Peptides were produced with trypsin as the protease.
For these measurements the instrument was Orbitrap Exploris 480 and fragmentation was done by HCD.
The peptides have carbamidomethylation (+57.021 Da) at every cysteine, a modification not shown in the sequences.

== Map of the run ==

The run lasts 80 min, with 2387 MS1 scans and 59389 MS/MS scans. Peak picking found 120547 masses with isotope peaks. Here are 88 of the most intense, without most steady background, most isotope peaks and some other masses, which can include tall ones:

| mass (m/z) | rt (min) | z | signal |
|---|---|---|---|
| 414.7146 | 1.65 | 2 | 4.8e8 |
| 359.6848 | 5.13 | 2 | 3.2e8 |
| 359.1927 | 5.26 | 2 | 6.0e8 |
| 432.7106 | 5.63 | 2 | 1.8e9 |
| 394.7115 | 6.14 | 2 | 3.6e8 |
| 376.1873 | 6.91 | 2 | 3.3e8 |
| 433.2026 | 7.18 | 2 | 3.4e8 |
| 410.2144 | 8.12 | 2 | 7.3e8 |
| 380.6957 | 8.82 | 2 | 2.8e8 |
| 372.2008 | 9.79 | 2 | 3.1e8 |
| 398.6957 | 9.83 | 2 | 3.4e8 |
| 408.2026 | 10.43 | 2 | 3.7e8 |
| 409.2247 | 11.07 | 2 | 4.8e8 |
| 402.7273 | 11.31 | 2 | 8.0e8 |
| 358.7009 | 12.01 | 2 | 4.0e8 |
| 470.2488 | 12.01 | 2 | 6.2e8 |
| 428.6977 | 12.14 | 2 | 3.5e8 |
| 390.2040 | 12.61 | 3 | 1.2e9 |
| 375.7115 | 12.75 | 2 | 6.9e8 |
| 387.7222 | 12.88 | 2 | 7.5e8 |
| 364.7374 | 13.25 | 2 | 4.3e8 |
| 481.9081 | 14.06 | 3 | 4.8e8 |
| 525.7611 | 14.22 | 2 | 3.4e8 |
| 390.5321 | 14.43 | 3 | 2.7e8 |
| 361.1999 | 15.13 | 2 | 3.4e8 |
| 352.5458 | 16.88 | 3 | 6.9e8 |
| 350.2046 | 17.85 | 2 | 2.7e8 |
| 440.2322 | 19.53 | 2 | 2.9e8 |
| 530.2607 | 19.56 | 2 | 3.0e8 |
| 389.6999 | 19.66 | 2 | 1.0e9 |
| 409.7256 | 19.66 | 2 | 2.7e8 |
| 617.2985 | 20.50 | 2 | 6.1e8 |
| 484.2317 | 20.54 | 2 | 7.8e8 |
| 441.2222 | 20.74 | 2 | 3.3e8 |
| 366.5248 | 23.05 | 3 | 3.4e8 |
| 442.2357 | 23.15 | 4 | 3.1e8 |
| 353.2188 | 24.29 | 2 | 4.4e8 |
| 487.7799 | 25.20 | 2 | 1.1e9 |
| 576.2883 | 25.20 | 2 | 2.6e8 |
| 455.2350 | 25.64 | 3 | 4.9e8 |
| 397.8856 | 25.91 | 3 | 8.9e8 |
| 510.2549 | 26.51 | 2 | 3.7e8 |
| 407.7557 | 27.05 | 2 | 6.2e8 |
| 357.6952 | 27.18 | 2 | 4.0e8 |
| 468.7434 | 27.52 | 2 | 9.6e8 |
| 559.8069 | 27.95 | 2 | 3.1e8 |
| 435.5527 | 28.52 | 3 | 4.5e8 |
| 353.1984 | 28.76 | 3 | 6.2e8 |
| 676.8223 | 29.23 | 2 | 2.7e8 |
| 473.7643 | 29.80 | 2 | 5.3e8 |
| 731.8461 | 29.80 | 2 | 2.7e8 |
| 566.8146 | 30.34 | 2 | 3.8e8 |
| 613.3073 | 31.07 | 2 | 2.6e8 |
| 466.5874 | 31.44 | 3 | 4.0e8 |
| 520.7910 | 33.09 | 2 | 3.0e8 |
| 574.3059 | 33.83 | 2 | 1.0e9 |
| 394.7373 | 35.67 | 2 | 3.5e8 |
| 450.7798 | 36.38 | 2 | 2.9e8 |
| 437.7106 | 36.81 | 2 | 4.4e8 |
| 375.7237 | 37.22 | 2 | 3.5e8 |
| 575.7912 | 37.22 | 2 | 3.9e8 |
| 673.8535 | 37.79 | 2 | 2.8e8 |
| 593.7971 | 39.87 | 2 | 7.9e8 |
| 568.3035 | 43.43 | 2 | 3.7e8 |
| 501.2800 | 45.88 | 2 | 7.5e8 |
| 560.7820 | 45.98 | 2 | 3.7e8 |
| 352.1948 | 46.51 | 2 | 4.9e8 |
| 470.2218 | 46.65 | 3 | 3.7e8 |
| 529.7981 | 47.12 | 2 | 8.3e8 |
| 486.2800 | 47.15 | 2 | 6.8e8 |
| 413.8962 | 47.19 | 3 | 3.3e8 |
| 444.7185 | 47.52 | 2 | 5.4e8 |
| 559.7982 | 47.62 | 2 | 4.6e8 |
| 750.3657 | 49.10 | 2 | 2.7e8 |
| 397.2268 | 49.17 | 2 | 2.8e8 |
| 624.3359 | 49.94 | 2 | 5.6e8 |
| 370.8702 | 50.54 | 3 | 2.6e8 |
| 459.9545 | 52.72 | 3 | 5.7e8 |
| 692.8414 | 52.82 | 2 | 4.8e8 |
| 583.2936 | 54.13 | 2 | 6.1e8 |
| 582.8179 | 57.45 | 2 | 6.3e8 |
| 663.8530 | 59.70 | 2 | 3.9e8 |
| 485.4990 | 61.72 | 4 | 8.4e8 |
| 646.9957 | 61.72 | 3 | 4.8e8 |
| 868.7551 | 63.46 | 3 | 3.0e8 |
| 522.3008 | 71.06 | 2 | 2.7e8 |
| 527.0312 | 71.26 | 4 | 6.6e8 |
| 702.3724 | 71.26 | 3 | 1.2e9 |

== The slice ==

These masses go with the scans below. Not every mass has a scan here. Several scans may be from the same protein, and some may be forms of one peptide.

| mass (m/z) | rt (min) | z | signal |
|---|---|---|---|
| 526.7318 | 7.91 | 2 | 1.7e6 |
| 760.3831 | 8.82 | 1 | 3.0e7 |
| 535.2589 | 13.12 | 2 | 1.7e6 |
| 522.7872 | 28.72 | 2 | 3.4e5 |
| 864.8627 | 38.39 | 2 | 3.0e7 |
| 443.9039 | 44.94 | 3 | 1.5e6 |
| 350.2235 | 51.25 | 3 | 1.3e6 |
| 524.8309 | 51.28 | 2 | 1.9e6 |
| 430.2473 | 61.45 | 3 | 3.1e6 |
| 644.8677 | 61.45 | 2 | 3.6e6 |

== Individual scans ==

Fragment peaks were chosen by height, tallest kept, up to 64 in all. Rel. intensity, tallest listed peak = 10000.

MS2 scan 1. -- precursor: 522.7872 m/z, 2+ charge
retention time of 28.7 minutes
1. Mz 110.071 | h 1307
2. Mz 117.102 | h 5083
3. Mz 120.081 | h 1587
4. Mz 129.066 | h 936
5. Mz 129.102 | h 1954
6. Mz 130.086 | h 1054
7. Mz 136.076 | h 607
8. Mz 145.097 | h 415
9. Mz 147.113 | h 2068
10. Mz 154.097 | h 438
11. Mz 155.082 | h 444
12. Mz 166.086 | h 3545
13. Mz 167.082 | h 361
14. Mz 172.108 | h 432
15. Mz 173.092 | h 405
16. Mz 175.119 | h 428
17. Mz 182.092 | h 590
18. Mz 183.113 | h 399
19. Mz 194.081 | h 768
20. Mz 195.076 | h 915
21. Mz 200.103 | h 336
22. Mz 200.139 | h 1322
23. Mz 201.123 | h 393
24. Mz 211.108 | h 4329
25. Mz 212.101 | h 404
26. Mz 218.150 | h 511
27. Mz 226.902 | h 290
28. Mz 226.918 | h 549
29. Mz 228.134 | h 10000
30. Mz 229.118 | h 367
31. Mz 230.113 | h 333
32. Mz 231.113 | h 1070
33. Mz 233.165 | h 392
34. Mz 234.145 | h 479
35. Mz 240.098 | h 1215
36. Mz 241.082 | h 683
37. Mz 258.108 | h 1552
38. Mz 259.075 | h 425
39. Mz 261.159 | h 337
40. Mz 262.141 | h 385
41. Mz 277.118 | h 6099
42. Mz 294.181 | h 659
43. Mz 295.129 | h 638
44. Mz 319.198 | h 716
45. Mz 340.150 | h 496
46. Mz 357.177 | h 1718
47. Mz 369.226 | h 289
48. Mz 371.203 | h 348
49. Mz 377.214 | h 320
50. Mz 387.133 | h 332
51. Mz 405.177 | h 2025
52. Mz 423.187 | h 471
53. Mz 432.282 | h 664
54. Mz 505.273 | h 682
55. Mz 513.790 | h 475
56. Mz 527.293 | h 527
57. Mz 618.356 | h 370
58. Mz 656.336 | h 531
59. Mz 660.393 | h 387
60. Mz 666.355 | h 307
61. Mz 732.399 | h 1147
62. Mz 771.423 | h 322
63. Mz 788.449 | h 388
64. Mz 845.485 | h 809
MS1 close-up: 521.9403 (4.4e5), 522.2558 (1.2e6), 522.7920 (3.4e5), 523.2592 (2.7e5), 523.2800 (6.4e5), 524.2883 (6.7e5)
Best match: no peptide assigned

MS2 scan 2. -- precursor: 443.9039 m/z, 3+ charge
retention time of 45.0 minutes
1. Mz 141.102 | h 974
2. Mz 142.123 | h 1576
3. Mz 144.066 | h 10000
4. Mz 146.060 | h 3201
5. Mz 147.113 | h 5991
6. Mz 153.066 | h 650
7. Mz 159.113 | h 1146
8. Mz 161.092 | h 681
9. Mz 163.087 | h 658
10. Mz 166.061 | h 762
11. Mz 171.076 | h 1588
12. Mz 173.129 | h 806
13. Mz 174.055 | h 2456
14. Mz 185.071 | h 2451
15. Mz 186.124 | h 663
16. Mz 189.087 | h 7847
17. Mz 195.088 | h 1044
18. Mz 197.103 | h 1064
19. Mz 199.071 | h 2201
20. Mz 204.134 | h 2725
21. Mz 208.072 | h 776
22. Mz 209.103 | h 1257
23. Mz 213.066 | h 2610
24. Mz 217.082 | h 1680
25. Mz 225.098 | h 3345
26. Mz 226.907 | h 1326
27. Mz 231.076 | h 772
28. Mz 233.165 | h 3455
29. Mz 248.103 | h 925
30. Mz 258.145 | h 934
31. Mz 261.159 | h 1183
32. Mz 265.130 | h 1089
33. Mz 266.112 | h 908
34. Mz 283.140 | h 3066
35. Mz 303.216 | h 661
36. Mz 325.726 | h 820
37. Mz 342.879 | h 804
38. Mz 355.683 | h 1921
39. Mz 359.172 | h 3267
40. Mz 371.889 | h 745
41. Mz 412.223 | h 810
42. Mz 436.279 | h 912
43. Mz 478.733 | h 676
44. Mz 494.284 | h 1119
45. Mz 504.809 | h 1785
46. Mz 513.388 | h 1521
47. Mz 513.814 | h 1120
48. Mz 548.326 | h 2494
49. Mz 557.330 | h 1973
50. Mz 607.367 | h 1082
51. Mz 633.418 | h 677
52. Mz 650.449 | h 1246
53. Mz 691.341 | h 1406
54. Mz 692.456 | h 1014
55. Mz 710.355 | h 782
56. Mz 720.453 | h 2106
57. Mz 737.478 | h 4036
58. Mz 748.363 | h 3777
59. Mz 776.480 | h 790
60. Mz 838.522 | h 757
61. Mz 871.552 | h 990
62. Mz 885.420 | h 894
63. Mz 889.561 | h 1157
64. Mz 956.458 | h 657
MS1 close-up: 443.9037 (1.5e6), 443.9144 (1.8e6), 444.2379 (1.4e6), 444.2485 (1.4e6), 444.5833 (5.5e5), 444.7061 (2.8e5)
Best match: IFLAHGPGFNEK
Estimated probability: 0.99
Interpreted peaks:
- 147.11: y1
- 233.17: a2
- 258.15: y2-H2O
- 261.16: b2
- 478.73: y9++
- 691.34: y6
- 748.36: y7
- 885.42: y8
- 956.46: y9

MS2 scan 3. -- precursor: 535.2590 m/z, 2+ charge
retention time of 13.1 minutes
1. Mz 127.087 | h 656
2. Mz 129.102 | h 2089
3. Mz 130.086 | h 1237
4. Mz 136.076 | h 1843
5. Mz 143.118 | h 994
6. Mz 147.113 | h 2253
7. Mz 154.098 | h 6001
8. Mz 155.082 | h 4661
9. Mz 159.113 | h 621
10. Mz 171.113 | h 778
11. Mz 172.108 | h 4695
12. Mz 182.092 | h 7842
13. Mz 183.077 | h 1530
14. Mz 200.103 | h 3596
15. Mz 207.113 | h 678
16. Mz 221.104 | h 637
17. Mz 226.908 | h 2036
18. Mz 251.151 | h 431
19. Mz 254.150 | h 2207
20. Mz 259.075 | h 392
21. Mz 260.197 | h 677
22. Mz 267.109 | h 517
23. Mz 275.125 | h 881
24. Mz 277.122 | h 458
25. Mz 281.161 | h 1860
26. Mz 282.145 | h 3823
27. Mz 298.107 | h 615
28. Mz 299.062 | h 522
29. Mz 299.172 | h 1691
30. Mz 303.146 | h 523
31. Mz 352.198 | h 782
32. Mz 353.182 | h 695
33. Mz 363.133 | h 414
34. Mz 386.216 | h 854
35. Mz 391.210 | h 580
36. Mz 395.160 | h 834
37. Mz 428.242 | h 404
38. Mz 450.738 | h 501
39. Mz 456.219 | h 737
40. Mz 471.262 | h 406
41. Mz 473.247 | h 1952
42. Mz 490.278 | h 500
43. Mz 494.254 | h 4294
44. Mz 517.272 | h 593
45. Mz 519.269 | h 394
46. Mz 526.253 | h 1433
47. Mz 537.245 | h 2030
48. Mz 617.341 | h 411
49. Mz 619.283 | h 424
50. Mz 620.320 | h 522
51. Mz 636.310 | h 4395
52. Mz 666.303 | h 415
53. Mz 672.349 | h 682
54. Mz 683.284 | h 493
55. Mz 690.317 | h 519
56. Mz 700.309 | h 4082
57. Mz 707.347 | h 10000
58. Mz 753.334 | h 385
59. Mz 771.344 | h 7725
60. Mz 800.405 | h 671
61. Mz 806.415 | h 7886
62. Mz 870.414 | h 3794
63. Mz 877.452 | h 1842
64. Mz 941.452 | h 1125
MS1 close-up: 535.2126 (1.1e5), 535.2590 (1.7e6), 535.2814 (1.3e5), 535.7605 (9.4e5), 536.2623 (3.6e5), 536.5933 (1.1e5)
Best match: QAVAYRQM[Oxidation]S
Estimated probability: 0.99
Interpreted peaks:
- 136.08: Imm-Y
- 143.12: int. AV-CO
- 171.11: int. AV
- 172.11: a2
- 182.09: b2-H2O
- 183.08: b2-NH3
- 200.10: b2
- 281.16: b3-H2O
- 282.15: b3-NH3
- 299.17: b3
- 352.20: b4-H2O
- 353.18: b4-NH3
- 363.13: y3-H2O
- 391.21: int. AYR
- 473.25: y4-CH4SO
- 490.28: int. VAYR
- 519.27: int. AYRQ
- 526.25: parent-H2O++
- 537.25: y4
- 636.31: y5-CH4SO
- 672.35: b6-NH3
- 683.28: y5-NH3
- 700.31: y5
- 707.35: y6-CH4SO
- 753.33: y6-H2O
- 771.34: y6
- 800.41: b7-NH3
- 806.42: y7-CH4SO
- 870.41: y7
- 877.45: y8-CH4SO
- 941.45: y8

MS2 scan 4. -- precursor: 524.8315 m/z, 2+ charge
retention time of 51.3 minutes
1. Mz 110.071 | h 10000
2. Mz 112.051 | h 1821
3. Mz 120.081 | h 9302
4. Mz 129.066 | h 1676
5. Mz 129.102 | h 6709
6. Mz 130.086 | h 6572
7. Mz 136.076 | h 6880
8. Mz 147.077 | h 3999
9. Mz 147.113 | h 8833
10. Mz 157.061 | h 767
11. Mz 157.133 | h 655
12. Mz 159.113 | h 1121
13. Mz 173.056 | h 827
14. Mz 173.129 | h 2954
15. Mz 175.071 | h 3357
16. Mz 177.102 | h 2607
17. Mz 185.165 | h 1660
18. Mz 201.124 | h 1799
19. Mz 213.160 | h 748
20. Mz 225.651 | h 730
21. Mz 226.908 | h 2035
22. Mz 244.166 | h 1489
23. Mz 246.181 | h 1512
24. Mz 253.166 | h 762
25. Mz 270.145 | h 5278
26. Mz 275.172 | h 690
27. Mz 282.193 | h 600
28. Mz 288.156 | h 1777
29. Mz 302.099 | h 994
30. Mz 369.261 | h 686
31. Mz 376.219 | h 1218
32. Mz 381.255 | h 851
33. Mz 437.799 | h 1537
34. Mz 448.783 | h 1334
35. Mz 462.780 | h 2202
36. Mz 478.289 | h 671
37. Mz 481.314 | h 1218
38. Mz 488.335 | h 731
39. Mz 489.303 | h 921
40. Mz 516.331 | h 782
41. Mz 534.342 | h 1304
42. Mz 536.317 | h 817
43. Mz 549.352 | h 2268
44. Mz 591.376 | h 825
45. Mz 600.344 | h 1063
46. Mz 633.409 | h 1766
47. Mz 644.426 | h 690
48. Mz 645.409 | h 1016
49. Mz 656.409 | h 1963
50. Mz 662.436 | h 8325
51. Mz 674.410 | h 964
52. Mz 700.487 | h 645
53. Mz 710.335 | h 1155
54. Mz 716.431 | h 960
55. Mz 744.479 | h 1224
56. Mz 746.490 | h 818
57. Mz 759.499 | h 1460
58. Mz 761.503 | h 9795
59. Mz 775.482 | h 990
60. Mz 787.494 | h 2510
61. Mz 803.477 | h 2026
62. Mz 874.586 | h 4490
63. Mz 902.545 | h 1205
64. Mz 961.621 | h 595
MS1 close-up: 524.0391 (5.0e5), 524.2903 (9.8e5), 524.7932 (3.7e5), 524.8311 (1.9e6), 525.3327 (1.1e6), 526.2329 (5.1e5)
Best match: SSLVLRFVK
Estimated probability: 0.99
Interpreted peaks:
- 120.08: Imm-F
- 129.10: y1-H2O
- 130.09: y1-NH3
- 147.08: a2
- 147.11: y1
- 157.06: b2-H2O
- 173.13: int. SL-CO
- 175.07: b2
- 185.17: int. LV-CO
- 201.12: int. SL
- 213.16: int. LV
- 246.18: y2
- 270.15: b3-H2O
- 288.16: b3
- 369.26: int. VLR
- 376.22: y3-NH3
- 381.26: y6++
- 437.80: y7++
- 481.31: y8++
- 516.33: int. VLRF
- 549.35: y4
- 645.41: y5-NH3
- 656.41: b6
- 662.44: y5
- 744.48: y6-NH3
- 761.50: y6
- 775.48: a7
- 803.48: b7
- 874.59: y7
- 902.55: b8
- 961.62: y8

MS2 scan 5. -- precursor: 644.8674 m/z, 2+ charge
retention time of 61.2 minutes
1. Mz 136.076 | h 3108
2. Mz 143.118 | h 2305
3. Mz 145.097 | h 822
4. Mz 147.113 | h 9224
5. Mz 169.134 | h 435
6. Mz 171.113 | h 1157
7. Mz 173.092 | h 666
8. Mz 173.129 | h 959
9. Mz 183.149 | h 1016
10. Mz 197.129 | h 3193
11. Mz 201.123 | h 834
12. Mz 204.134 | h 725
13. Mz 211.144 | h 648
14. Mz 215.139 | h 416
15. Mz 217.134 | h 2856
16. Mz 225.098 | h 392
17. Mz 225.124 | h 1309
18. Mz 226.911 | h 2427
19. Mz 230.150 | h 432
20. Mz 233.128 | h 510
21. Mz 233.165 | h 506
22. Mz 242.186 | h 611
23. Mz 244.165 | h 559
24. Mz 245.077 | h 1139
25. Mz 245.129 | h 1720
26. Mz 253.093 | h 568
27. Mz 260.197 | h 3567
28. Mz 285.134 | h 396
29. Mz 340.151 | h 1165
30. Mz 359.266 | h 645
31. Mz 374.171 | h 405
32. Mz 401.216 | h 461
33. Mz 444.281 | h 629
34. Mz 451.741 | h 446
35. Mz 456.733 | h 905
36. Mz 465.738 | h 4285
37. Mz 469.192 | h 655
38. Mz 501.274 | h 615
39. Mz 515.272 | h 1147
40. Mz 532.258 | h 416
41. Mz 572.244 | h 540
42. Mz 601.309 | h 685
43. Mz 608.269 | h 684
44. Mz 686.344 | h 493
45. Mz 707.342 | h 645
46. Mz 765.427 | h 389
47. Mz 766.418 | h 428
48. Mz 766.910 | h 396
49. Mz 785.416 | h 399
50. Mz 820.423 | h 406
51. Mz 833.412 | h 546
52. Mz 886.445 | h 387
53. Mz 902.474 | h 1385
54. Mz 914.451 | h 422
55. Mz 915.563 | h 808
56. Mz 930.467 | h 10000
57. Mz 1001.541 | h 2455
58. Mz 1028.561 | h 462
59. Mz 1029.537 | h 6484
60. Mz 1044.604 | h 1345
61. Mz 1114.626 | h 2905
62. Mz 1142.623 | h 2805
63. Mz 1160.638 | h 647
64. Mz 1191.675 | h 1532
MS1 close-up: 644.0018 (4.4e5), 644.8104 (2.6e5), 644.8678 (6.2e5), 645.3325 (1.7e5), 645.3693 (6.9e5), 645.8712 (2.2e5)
Best match: PFEARVTEVLK
Estimated probability: 0.99
Interpreted peaks:
- 147.11: y1
- 173.13: int. VT-CO
- 201.12: int. VT
- 217.13: a2
- 242.19: y2-H2O
- 245.13: b2
- 260.20: y2
- 359.27: y3
- 374.17: b3
- 401.22: b7++
- 456.73: b8-H2O++
- 465.74: b8++
- 515.27: b9++
- 601.31: b5
- 902.47: a8
- 915.56: y8
- 930.47: b8
- 1001.54: a9
- 1029.54: b9
- 1044.60: y9
- 1114.63: a10
- 1142.62: b10
- 1191.68: y10

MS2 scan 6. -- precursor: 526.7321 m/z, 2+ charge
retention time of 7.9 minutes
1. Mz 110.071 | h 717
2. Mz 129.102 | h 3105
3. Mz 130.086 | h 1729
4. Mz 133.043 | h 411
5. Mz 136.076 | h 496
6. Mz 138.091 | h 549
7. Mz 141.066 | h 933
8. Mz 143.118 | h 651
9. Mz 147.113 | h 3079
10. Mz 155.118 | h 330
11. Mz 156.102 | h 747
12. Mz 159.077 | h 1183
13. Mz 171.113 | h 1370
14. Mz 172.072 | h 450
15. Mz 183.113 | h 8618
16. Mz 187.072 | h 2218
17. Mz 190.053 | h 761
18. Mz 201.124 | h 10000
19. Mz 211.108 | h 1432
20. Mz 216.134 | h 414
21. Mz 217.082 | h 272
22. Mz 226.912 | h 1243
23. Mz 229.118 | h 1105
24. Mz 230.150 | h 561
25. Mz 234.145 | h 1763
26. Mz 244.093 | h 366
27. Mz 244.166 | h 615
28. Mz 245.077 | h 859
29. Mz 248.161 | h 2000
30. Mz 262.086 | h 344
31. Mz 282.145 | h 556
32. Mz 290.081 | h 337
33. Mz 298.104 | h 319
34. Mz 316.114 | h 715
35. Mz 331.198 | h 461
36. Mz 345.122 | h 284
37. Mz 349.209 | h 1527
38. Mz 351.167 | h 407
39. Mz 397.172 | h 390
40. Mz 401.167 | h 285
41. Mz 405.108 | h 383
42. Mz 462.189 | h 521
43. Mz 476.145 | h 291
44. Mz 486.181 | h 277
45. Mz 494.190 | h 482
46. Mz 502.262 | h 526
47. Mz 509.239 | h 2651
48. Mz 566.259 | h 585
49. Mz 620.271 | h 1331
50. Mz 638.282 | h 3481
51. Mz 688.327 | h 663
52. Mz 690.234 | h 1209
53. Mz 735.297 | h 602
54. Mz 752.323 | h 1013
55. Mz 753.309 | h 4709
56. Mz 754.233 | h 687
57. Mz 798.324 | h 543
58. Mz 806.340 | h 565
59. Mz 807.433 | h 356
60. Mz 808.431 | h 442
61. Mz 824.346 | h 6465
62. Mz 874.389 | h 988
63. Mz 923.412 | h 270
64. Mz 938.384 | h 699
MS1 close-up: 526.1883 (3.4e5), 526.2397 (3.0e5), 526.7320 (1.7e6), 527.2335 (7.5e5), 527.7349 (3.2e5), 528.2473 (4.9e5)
Best match: EVEENW[Dioxidation]SK
Estimated probability: 0.90
Interpreted peaks:
- 129.10: y1-H2O
- 130.09: y1-NH3
- 147.11: y1
- 201.12: a2
- 211.11: b2-H2O
- 216.13: y2-H2O
- 229.12: b2
- 234.15: y2
- 566.26: y4
- 806.34: y6-H2O
- 824.35: y6
- 923.41: y7

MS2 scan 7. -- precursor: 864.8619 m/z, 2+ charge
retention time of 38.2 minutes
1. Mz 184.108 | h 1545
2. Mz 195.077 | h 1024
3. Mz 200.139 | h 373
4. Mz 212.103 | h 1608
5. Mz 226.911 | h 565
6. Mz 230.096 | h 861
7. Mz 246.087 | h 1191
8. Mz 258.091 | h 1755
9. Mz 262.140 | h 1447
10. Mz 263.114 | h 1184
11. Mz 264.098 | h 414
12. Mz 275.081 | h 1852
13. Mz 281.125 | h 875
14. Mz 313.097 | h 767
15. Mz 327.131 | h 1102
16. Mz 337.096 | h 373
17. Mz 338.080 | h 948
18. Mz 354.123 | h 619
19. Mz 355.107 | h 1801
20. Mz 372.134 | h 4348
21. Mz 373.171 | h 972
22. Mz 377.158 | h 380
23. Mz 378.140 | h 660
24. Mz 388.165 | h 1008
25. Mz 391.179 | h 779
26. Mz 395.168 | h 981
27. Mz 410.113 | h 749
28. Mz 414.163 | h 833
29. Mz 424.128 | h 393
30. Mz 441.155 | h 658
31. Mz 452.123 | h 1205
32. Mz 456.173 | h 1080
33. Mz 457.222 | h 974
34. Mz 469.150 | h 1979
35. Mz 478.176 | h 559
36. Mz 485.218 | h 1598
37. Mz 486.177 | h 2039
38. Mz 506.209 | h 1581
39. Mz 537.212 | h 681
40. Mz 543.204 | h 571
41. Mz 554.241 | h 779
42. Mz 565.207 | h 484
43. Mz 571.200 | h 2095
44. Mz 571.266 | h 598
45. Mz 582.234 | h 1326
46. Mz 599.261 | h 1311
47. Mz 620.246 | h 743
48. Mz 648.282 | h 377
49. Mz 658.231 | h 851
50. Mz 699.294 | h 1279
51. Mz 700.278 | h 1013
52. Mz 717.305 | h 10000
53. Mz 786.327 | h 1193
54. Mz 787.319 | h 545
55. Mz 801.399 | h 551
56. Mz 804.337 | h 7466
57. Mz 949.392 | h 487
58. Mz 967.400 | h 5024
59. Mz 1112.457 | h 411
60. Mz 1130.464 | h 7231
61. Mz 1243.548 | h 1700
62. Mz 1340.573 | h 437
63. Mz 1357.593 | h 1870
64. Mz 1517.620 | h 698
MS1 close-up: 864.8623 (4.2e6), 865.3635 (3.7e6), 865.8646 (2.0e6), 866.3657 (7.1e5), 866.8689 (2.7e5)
Best match: NPCNIYYSPNDEDK
Estimated probability: 0.99
Interpreted peaks:
- 184.11: a2
- 195.08: b2-NH3
- 212.10: b2
- 230.10: int. PC-CO
- 258.09: int. PC
- 262.14: y2
- 275.08: int. CN
- 327.13: int. PND
- 354.12: b3-H2O
- 355.11: b3-NH3
- 372.13: b3
- 373.17: y3-H2O
- 388.17: int. CNI
- 391.18: y3
- 414.16: int. YYS
- 456.17: int. PNDE
- 469.15: b4-NH3
- 485.22: int. PCNI
- 486.18: b4
- 506.21: y4
- 571.20: int. PNDED
- 571.27: a5
- 582.23: b5-NH3
- 599.26: b5
- 648.28: int. PCNIY
- 699.29: y6-H2O
- 700.28: y6-NH3
- 717.31: y6
- 786.33: y7-H2O
- 804.34: y7
- 949.39: y8-H2O
- 967.40: y8
- 1112.46: y9-H2O
- 1130.46: y9
- 1243.55: y10
- 1340.57: y11-NH3
- 1357.59: y11
- 1517.62: y12

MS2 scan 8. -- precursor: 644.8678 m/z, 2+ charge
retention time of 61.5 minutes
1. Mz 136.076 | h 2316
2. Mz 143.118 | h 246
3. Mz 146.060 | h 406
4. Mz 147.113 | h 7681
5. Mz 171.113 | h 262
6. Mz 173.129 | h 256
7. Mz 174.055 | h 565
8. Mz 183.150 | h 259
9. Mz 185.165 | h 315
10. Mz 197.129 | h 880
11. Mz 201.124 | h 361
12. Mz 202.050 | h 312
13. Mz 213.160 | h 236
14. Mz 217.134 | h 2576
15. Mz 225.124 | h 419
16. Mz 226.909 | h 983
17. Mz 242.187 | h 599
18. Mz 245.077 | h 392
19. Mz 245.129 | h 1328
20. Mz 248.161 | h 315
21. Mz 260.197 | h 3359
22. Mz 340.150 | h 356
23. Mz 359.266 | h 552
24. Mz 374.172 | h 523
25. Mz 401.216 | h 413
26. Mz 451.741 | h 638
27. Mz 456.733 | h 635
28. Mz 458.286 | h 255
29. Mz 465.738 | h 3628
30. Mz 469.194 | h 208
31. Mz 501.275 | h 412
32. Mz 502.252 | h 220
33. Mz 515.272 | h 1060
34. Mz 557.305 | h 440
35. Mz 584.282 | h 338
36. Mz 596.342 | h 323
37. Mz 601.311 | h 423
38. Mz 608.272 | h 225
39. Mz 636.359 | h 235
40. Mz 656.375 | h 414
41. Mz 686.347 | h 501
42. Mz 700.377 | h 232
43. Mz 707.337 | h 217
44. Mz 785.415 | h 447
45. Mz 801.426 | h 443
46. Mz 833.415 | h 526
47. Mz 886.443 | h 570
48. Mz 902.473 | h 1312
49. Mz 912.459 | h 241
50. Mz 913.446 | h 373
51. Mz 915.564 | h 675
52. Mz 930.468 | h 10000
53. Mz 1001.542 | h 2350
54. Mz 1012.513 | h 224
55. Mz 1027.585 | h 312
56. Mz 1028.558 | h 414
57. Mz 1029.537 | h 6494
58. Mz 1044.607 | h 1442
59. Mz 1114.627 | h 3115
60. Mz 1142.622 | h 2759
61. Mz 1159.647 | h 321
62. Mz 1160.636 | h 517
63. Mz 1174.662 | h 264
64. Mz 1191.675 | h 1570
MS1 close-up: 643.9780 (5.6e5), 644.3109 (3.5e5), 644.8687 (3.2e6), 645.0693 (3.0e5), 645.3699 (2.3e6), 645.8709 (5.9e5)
Same precursor as scan 5 and at about the same time. Recurring here: that scan's b9++, b10, y1, y2, y3, y8, y9 and y10.
Best match: PFEARVTEVLK
Estimated probability: 0.99
Interpreted peaks:
- 147.11: y1
- 173.13: int. VT-CO
- 185.17: int. VL-CO
- 201.12: int. VT
- 213.16: int. VL
- 217.13: a2
- 242.19: y2-H2O
- 245.13: b2
- 260.20: y2
- 359.27: y3
- 374.17: b3
- 401.22: b7++
- 456.73: b8-H2O++
- 458.29: y8++
- 465.74: b8++
- 515.27: b9++
- 584.28: b5-NH3
- 596.34: y10++
- 601.31: b5
- 636.36: parent-NH3++
- 700.38: b6
- 801.43: b7
- 902.47: a8
- 912.46: b8-H2O
- 913.45: b8-NH3
- 915.56: y8
- 930.47: b8
- 1001.54: a9
- 1012.51: b9-NH3
- 1027.59: y9-NH3
- 1029.54: b9
- 1044.61: y9
- 1114.63: a10
- 1142.62: b10
- 1191.68: y10

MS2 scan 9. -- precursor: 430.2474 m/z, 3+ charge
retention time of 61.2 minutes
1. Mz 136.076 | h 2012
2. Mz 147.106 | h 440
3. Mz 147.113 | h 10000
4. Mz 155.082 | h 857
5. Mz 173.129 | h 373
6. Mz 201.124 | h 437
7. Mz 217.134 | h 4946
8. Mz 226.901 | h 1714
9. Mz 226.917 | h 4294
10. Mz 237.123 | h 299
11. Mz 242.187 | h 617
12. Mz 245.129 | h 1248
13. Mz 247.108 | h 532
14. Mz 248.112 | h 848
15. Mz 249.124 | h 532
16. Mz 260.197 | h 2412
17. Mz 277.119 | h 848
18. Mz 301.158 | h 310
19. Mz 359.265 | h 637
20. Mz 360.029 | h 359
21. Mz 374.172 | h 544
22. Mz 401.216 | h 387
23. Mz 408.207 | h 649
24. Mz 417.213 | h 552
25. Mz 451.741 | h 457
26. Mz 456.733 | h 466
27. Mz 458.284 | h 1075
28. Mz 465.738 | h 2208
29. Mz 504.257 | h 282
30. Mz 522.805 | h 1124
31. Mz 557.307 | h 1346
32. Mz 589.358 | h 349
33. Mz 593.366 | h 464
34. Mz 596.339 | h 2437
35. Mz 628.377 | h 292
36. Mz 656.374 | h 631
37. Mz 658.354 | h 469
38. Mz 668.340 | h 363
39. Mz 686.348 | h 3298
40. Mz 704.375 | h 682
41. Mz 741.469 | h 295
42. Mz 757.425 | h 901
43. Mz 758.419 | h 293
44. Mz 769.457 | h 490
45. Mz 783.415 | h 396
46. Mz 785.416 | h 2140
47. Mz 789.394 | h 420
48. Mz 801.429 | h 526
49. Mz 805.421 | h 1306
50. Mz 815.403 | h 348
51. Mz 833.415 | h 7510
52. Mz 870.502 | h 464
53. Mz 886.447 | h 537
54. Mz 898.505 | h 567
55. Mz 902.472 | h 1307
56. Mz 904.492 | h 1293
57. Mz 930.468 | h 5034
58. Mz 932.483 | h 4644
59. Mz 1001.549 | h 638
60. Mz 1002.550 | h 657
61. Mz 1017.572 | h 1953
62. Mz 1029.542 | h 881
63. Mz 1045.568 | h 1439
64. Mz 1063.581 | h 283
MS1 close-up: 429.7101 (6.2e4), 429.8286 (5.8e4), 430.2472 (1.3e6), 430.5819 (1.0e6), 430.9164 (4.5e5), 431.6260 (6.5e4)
Same neutral mass as scan 5, at another charge and at about the same time. The peaks in common include that scan's b3, b7++, b8, b8++, b9, y1, y2 and y3.
Best match: PFEARVTEVLK
Estimated probability: 0.99
Interpreted peaks:
- 147.11: y1
- 173.13: int. VT-CO
- 201.12: int. VT
- 217.13: a2
- 242.19: y2-H2O
- 245.13: b2
- 249.12: int. FE-CO
- 260.20: y2
- 277.12: int. FE
- 301.16: b5++
- 359.27: y3
- 374.17: b3
- 401.22: b7++
- 456.73: b8-H2O++
- 458.28: y8++
- 465.74: b8++
- 504.26: int. FEAR
- 522.81: y9++
- 589.36: y5
- 596.34: y10++
- 783.42: b7-H2O
- 801.43: b7
- 902.47: a8
- 930.47: b8
- 1029.54: b9

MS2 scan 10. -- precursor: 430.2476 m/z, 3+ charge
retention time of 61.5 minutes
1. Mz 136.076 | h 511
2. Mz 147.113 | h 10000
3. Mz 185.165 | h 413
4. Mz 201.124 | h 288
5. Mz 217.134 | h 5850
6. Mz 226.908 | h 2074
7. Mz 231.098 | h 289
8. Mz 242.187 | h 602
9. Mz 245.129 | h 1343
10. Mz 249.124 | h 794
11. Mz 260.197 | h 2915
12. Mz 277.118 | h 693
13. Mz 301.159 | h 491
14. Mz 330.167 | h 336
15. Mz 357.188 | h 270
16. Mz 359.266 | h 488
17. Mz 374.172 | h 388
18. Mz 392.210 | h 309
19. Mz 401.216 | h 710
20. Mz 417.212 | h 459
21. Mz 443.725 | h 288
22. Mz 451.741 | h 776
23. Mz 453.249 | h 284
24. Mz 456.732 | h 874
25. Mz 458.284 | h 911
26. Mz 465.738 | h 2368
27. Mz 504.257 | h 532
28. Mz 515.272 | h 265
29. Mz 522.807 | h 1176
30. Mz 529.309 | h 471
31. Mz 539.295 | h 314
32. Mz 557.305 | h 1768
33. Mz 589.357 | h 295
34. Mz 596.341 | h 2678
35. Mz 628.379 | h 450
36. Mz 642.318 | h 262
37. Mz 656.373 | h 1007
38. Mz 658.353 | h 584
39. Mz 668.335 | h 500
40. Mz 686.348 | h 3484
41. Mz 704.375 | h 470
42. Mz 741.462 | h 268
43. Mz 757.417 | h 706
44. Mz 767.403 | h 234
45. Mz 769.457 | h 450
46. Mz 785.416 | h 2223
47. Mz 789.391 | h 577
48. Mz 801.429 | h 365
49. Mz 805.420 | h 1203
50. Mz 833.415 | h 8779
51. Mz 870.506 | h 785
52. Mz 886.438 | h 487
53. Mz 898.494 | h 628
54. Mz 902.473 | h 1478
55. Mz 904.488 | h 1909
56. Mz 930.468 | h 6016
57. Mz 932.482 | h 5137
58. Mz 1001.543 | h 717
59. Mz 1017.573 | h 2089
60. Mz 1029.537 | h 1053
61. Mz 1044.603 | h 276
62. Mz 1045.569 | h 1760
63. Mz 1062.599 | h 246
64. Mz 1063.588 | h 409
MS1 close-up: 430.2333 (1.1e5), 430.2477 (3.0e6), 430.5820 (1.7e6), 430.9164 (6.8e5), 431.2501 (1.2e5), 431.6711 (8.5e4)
Same neutral mass as scan 8, at another charge and at about the same time. Recurring here: scan 8's b9, b9++, y1, y2, y3, y8++, y9 and y10++.
Best match: PFEARVTEVLK
Estimated probability: 0.99
Interpreted peaks:
- 147.11: y1
- 201.12: int. VT
- 217.13: a2
- 231.10: int. TE
- 242.19: y2-H2O
- 245.13: b2
- 249.12: int. FE-CO
- 260.20: y2
- 277.12: int. FE
- 301.16: b5++
- 330.17: int. VTE
- 357.19: int. EAR
- 359.27: y3
- 374.17: b3
- 392.21: b7-H2O++
- 401.22: b7++
- 456.73: b8-H2O++
- 458.28: y8++
- 465.74: b8++
- 504.26: int. FEAR
- 515.27: b9++
- 522.81: y9++
- 589.36: y5
- 596.34: y10++
- 801.43: b7
- 902.47: a8
- 930.47: b8
- 1001.54: a9
- 1029.54: b9
- 1044.60: y9

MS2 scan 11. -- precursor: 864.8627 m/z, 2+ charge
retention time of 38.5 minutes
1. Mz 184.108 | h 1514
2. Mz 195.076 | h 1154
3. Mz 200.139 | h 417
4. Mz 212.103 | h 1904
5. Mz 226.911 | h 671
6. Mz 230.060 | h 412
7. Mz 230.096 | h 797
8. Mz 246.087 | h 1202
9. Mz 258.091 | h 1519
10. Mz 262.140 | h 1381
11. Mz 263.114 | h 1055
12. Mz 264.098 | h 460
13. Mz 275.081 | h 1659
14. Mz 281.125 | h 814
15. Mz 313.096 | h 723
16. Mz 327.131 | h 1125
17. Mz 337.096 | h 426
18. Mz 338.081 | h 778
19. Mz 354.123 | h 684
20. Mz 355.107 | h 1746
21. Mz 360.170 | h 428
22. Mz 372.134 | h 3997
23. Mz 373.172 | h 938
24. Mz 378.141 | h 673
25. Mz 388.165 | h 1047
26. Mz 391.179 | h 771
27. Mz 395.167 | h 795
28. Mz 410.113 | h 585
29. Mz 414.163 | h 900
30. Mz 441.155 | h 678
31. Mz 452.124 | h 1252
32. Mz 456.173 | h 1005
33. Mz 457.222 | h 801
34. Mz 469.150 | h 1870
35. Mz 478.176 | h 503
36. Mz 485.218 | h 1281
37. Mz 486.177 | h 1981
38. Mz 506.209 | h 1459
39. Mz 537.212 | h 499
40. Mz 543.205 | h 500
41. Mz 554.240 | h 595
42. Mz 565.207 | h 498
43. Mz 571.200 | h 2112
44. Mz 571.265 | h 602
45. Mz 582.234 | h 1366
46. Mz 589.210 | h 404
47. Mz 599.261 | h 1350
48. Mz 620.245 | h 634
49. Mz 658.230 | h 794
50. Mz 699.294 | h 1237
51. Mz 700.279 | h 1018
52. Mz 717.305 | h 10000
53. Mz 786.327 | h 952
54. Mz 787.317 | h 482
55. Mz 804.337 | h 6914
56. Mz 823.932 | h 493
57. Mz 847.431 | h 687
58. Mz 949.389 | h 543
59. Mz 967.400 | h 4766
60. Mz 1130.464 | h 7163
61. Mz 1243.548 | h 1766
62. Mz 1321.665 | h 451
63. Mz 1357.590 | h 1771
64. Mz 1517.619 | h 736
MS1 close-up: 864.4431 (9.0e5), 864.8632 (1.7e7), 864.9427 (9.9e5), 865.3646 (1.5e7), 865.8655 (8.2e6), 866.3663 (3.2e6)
The same precursor as scan 7 and at about the same time. Recurring here: scan 7's y4, y6, y7, y8, y9, y10, y11 and y12.
Best match: NPCNIYYSPNDEDK
Estimated probability: 0.99
Interpreted peaks:
- 184.11: a2
- 195.08: b2-NH3
- 212.10: b2
- 230.10: int. PC-CO
- 258.09: int. PC
- 262.14: y2
- 275.08: int. CN
- 327.13: int. PND
- 354.12: b3-H2O
- 355.11: b3-NH3
- 372.13: b3
- 373.17: y3-H2O
- 388.17: int. CNI
- 391.18: y3
- 414.16: int. YYS
- 456.17: int. PNDE
- 469.15: b4-NH3
- 485.22: int. PCNI
- 486.18: b4
- 506.21: y4
- 571.20: int. PNDED
- 571.27: a5
- 582.23: b5-NH3
- 599.26: b5
- 699.29: y6-H2O
- 700.28: y6-NH3
- 717.31: y6
- 786.33: y7-H2O
- 787.32: y7-NH3
- 804.34: y7
- 949.39: y8-H2O
- 967.40: y8
- 1130.46: y9
- 1243.55: y10
- 1357.59: y11
- 1517.62: y12

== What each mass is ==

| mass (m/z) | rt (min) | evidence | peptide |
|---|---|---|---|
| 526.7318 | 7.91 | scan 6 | EVEENW[Dioxidation]SK |
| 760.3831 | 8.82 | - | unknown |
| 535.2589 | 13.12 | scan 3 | QAVAYRQM[Oxidation]S |
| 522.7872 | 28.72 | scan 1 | unknown |
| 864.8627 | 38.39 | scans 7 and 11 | NPCNIYYSPNDEDK |
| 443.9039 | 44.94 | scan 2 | IFLAHGPGFNEK |
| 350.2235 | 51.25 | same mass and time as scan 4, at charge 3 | SSLVLRFVK |
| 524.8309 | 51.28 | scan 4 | SSLVLRFVK |
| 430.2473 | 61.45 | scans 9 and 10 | PFEARVTEVLK |
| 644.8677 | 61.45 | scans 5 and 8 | PFEARVTEVLK |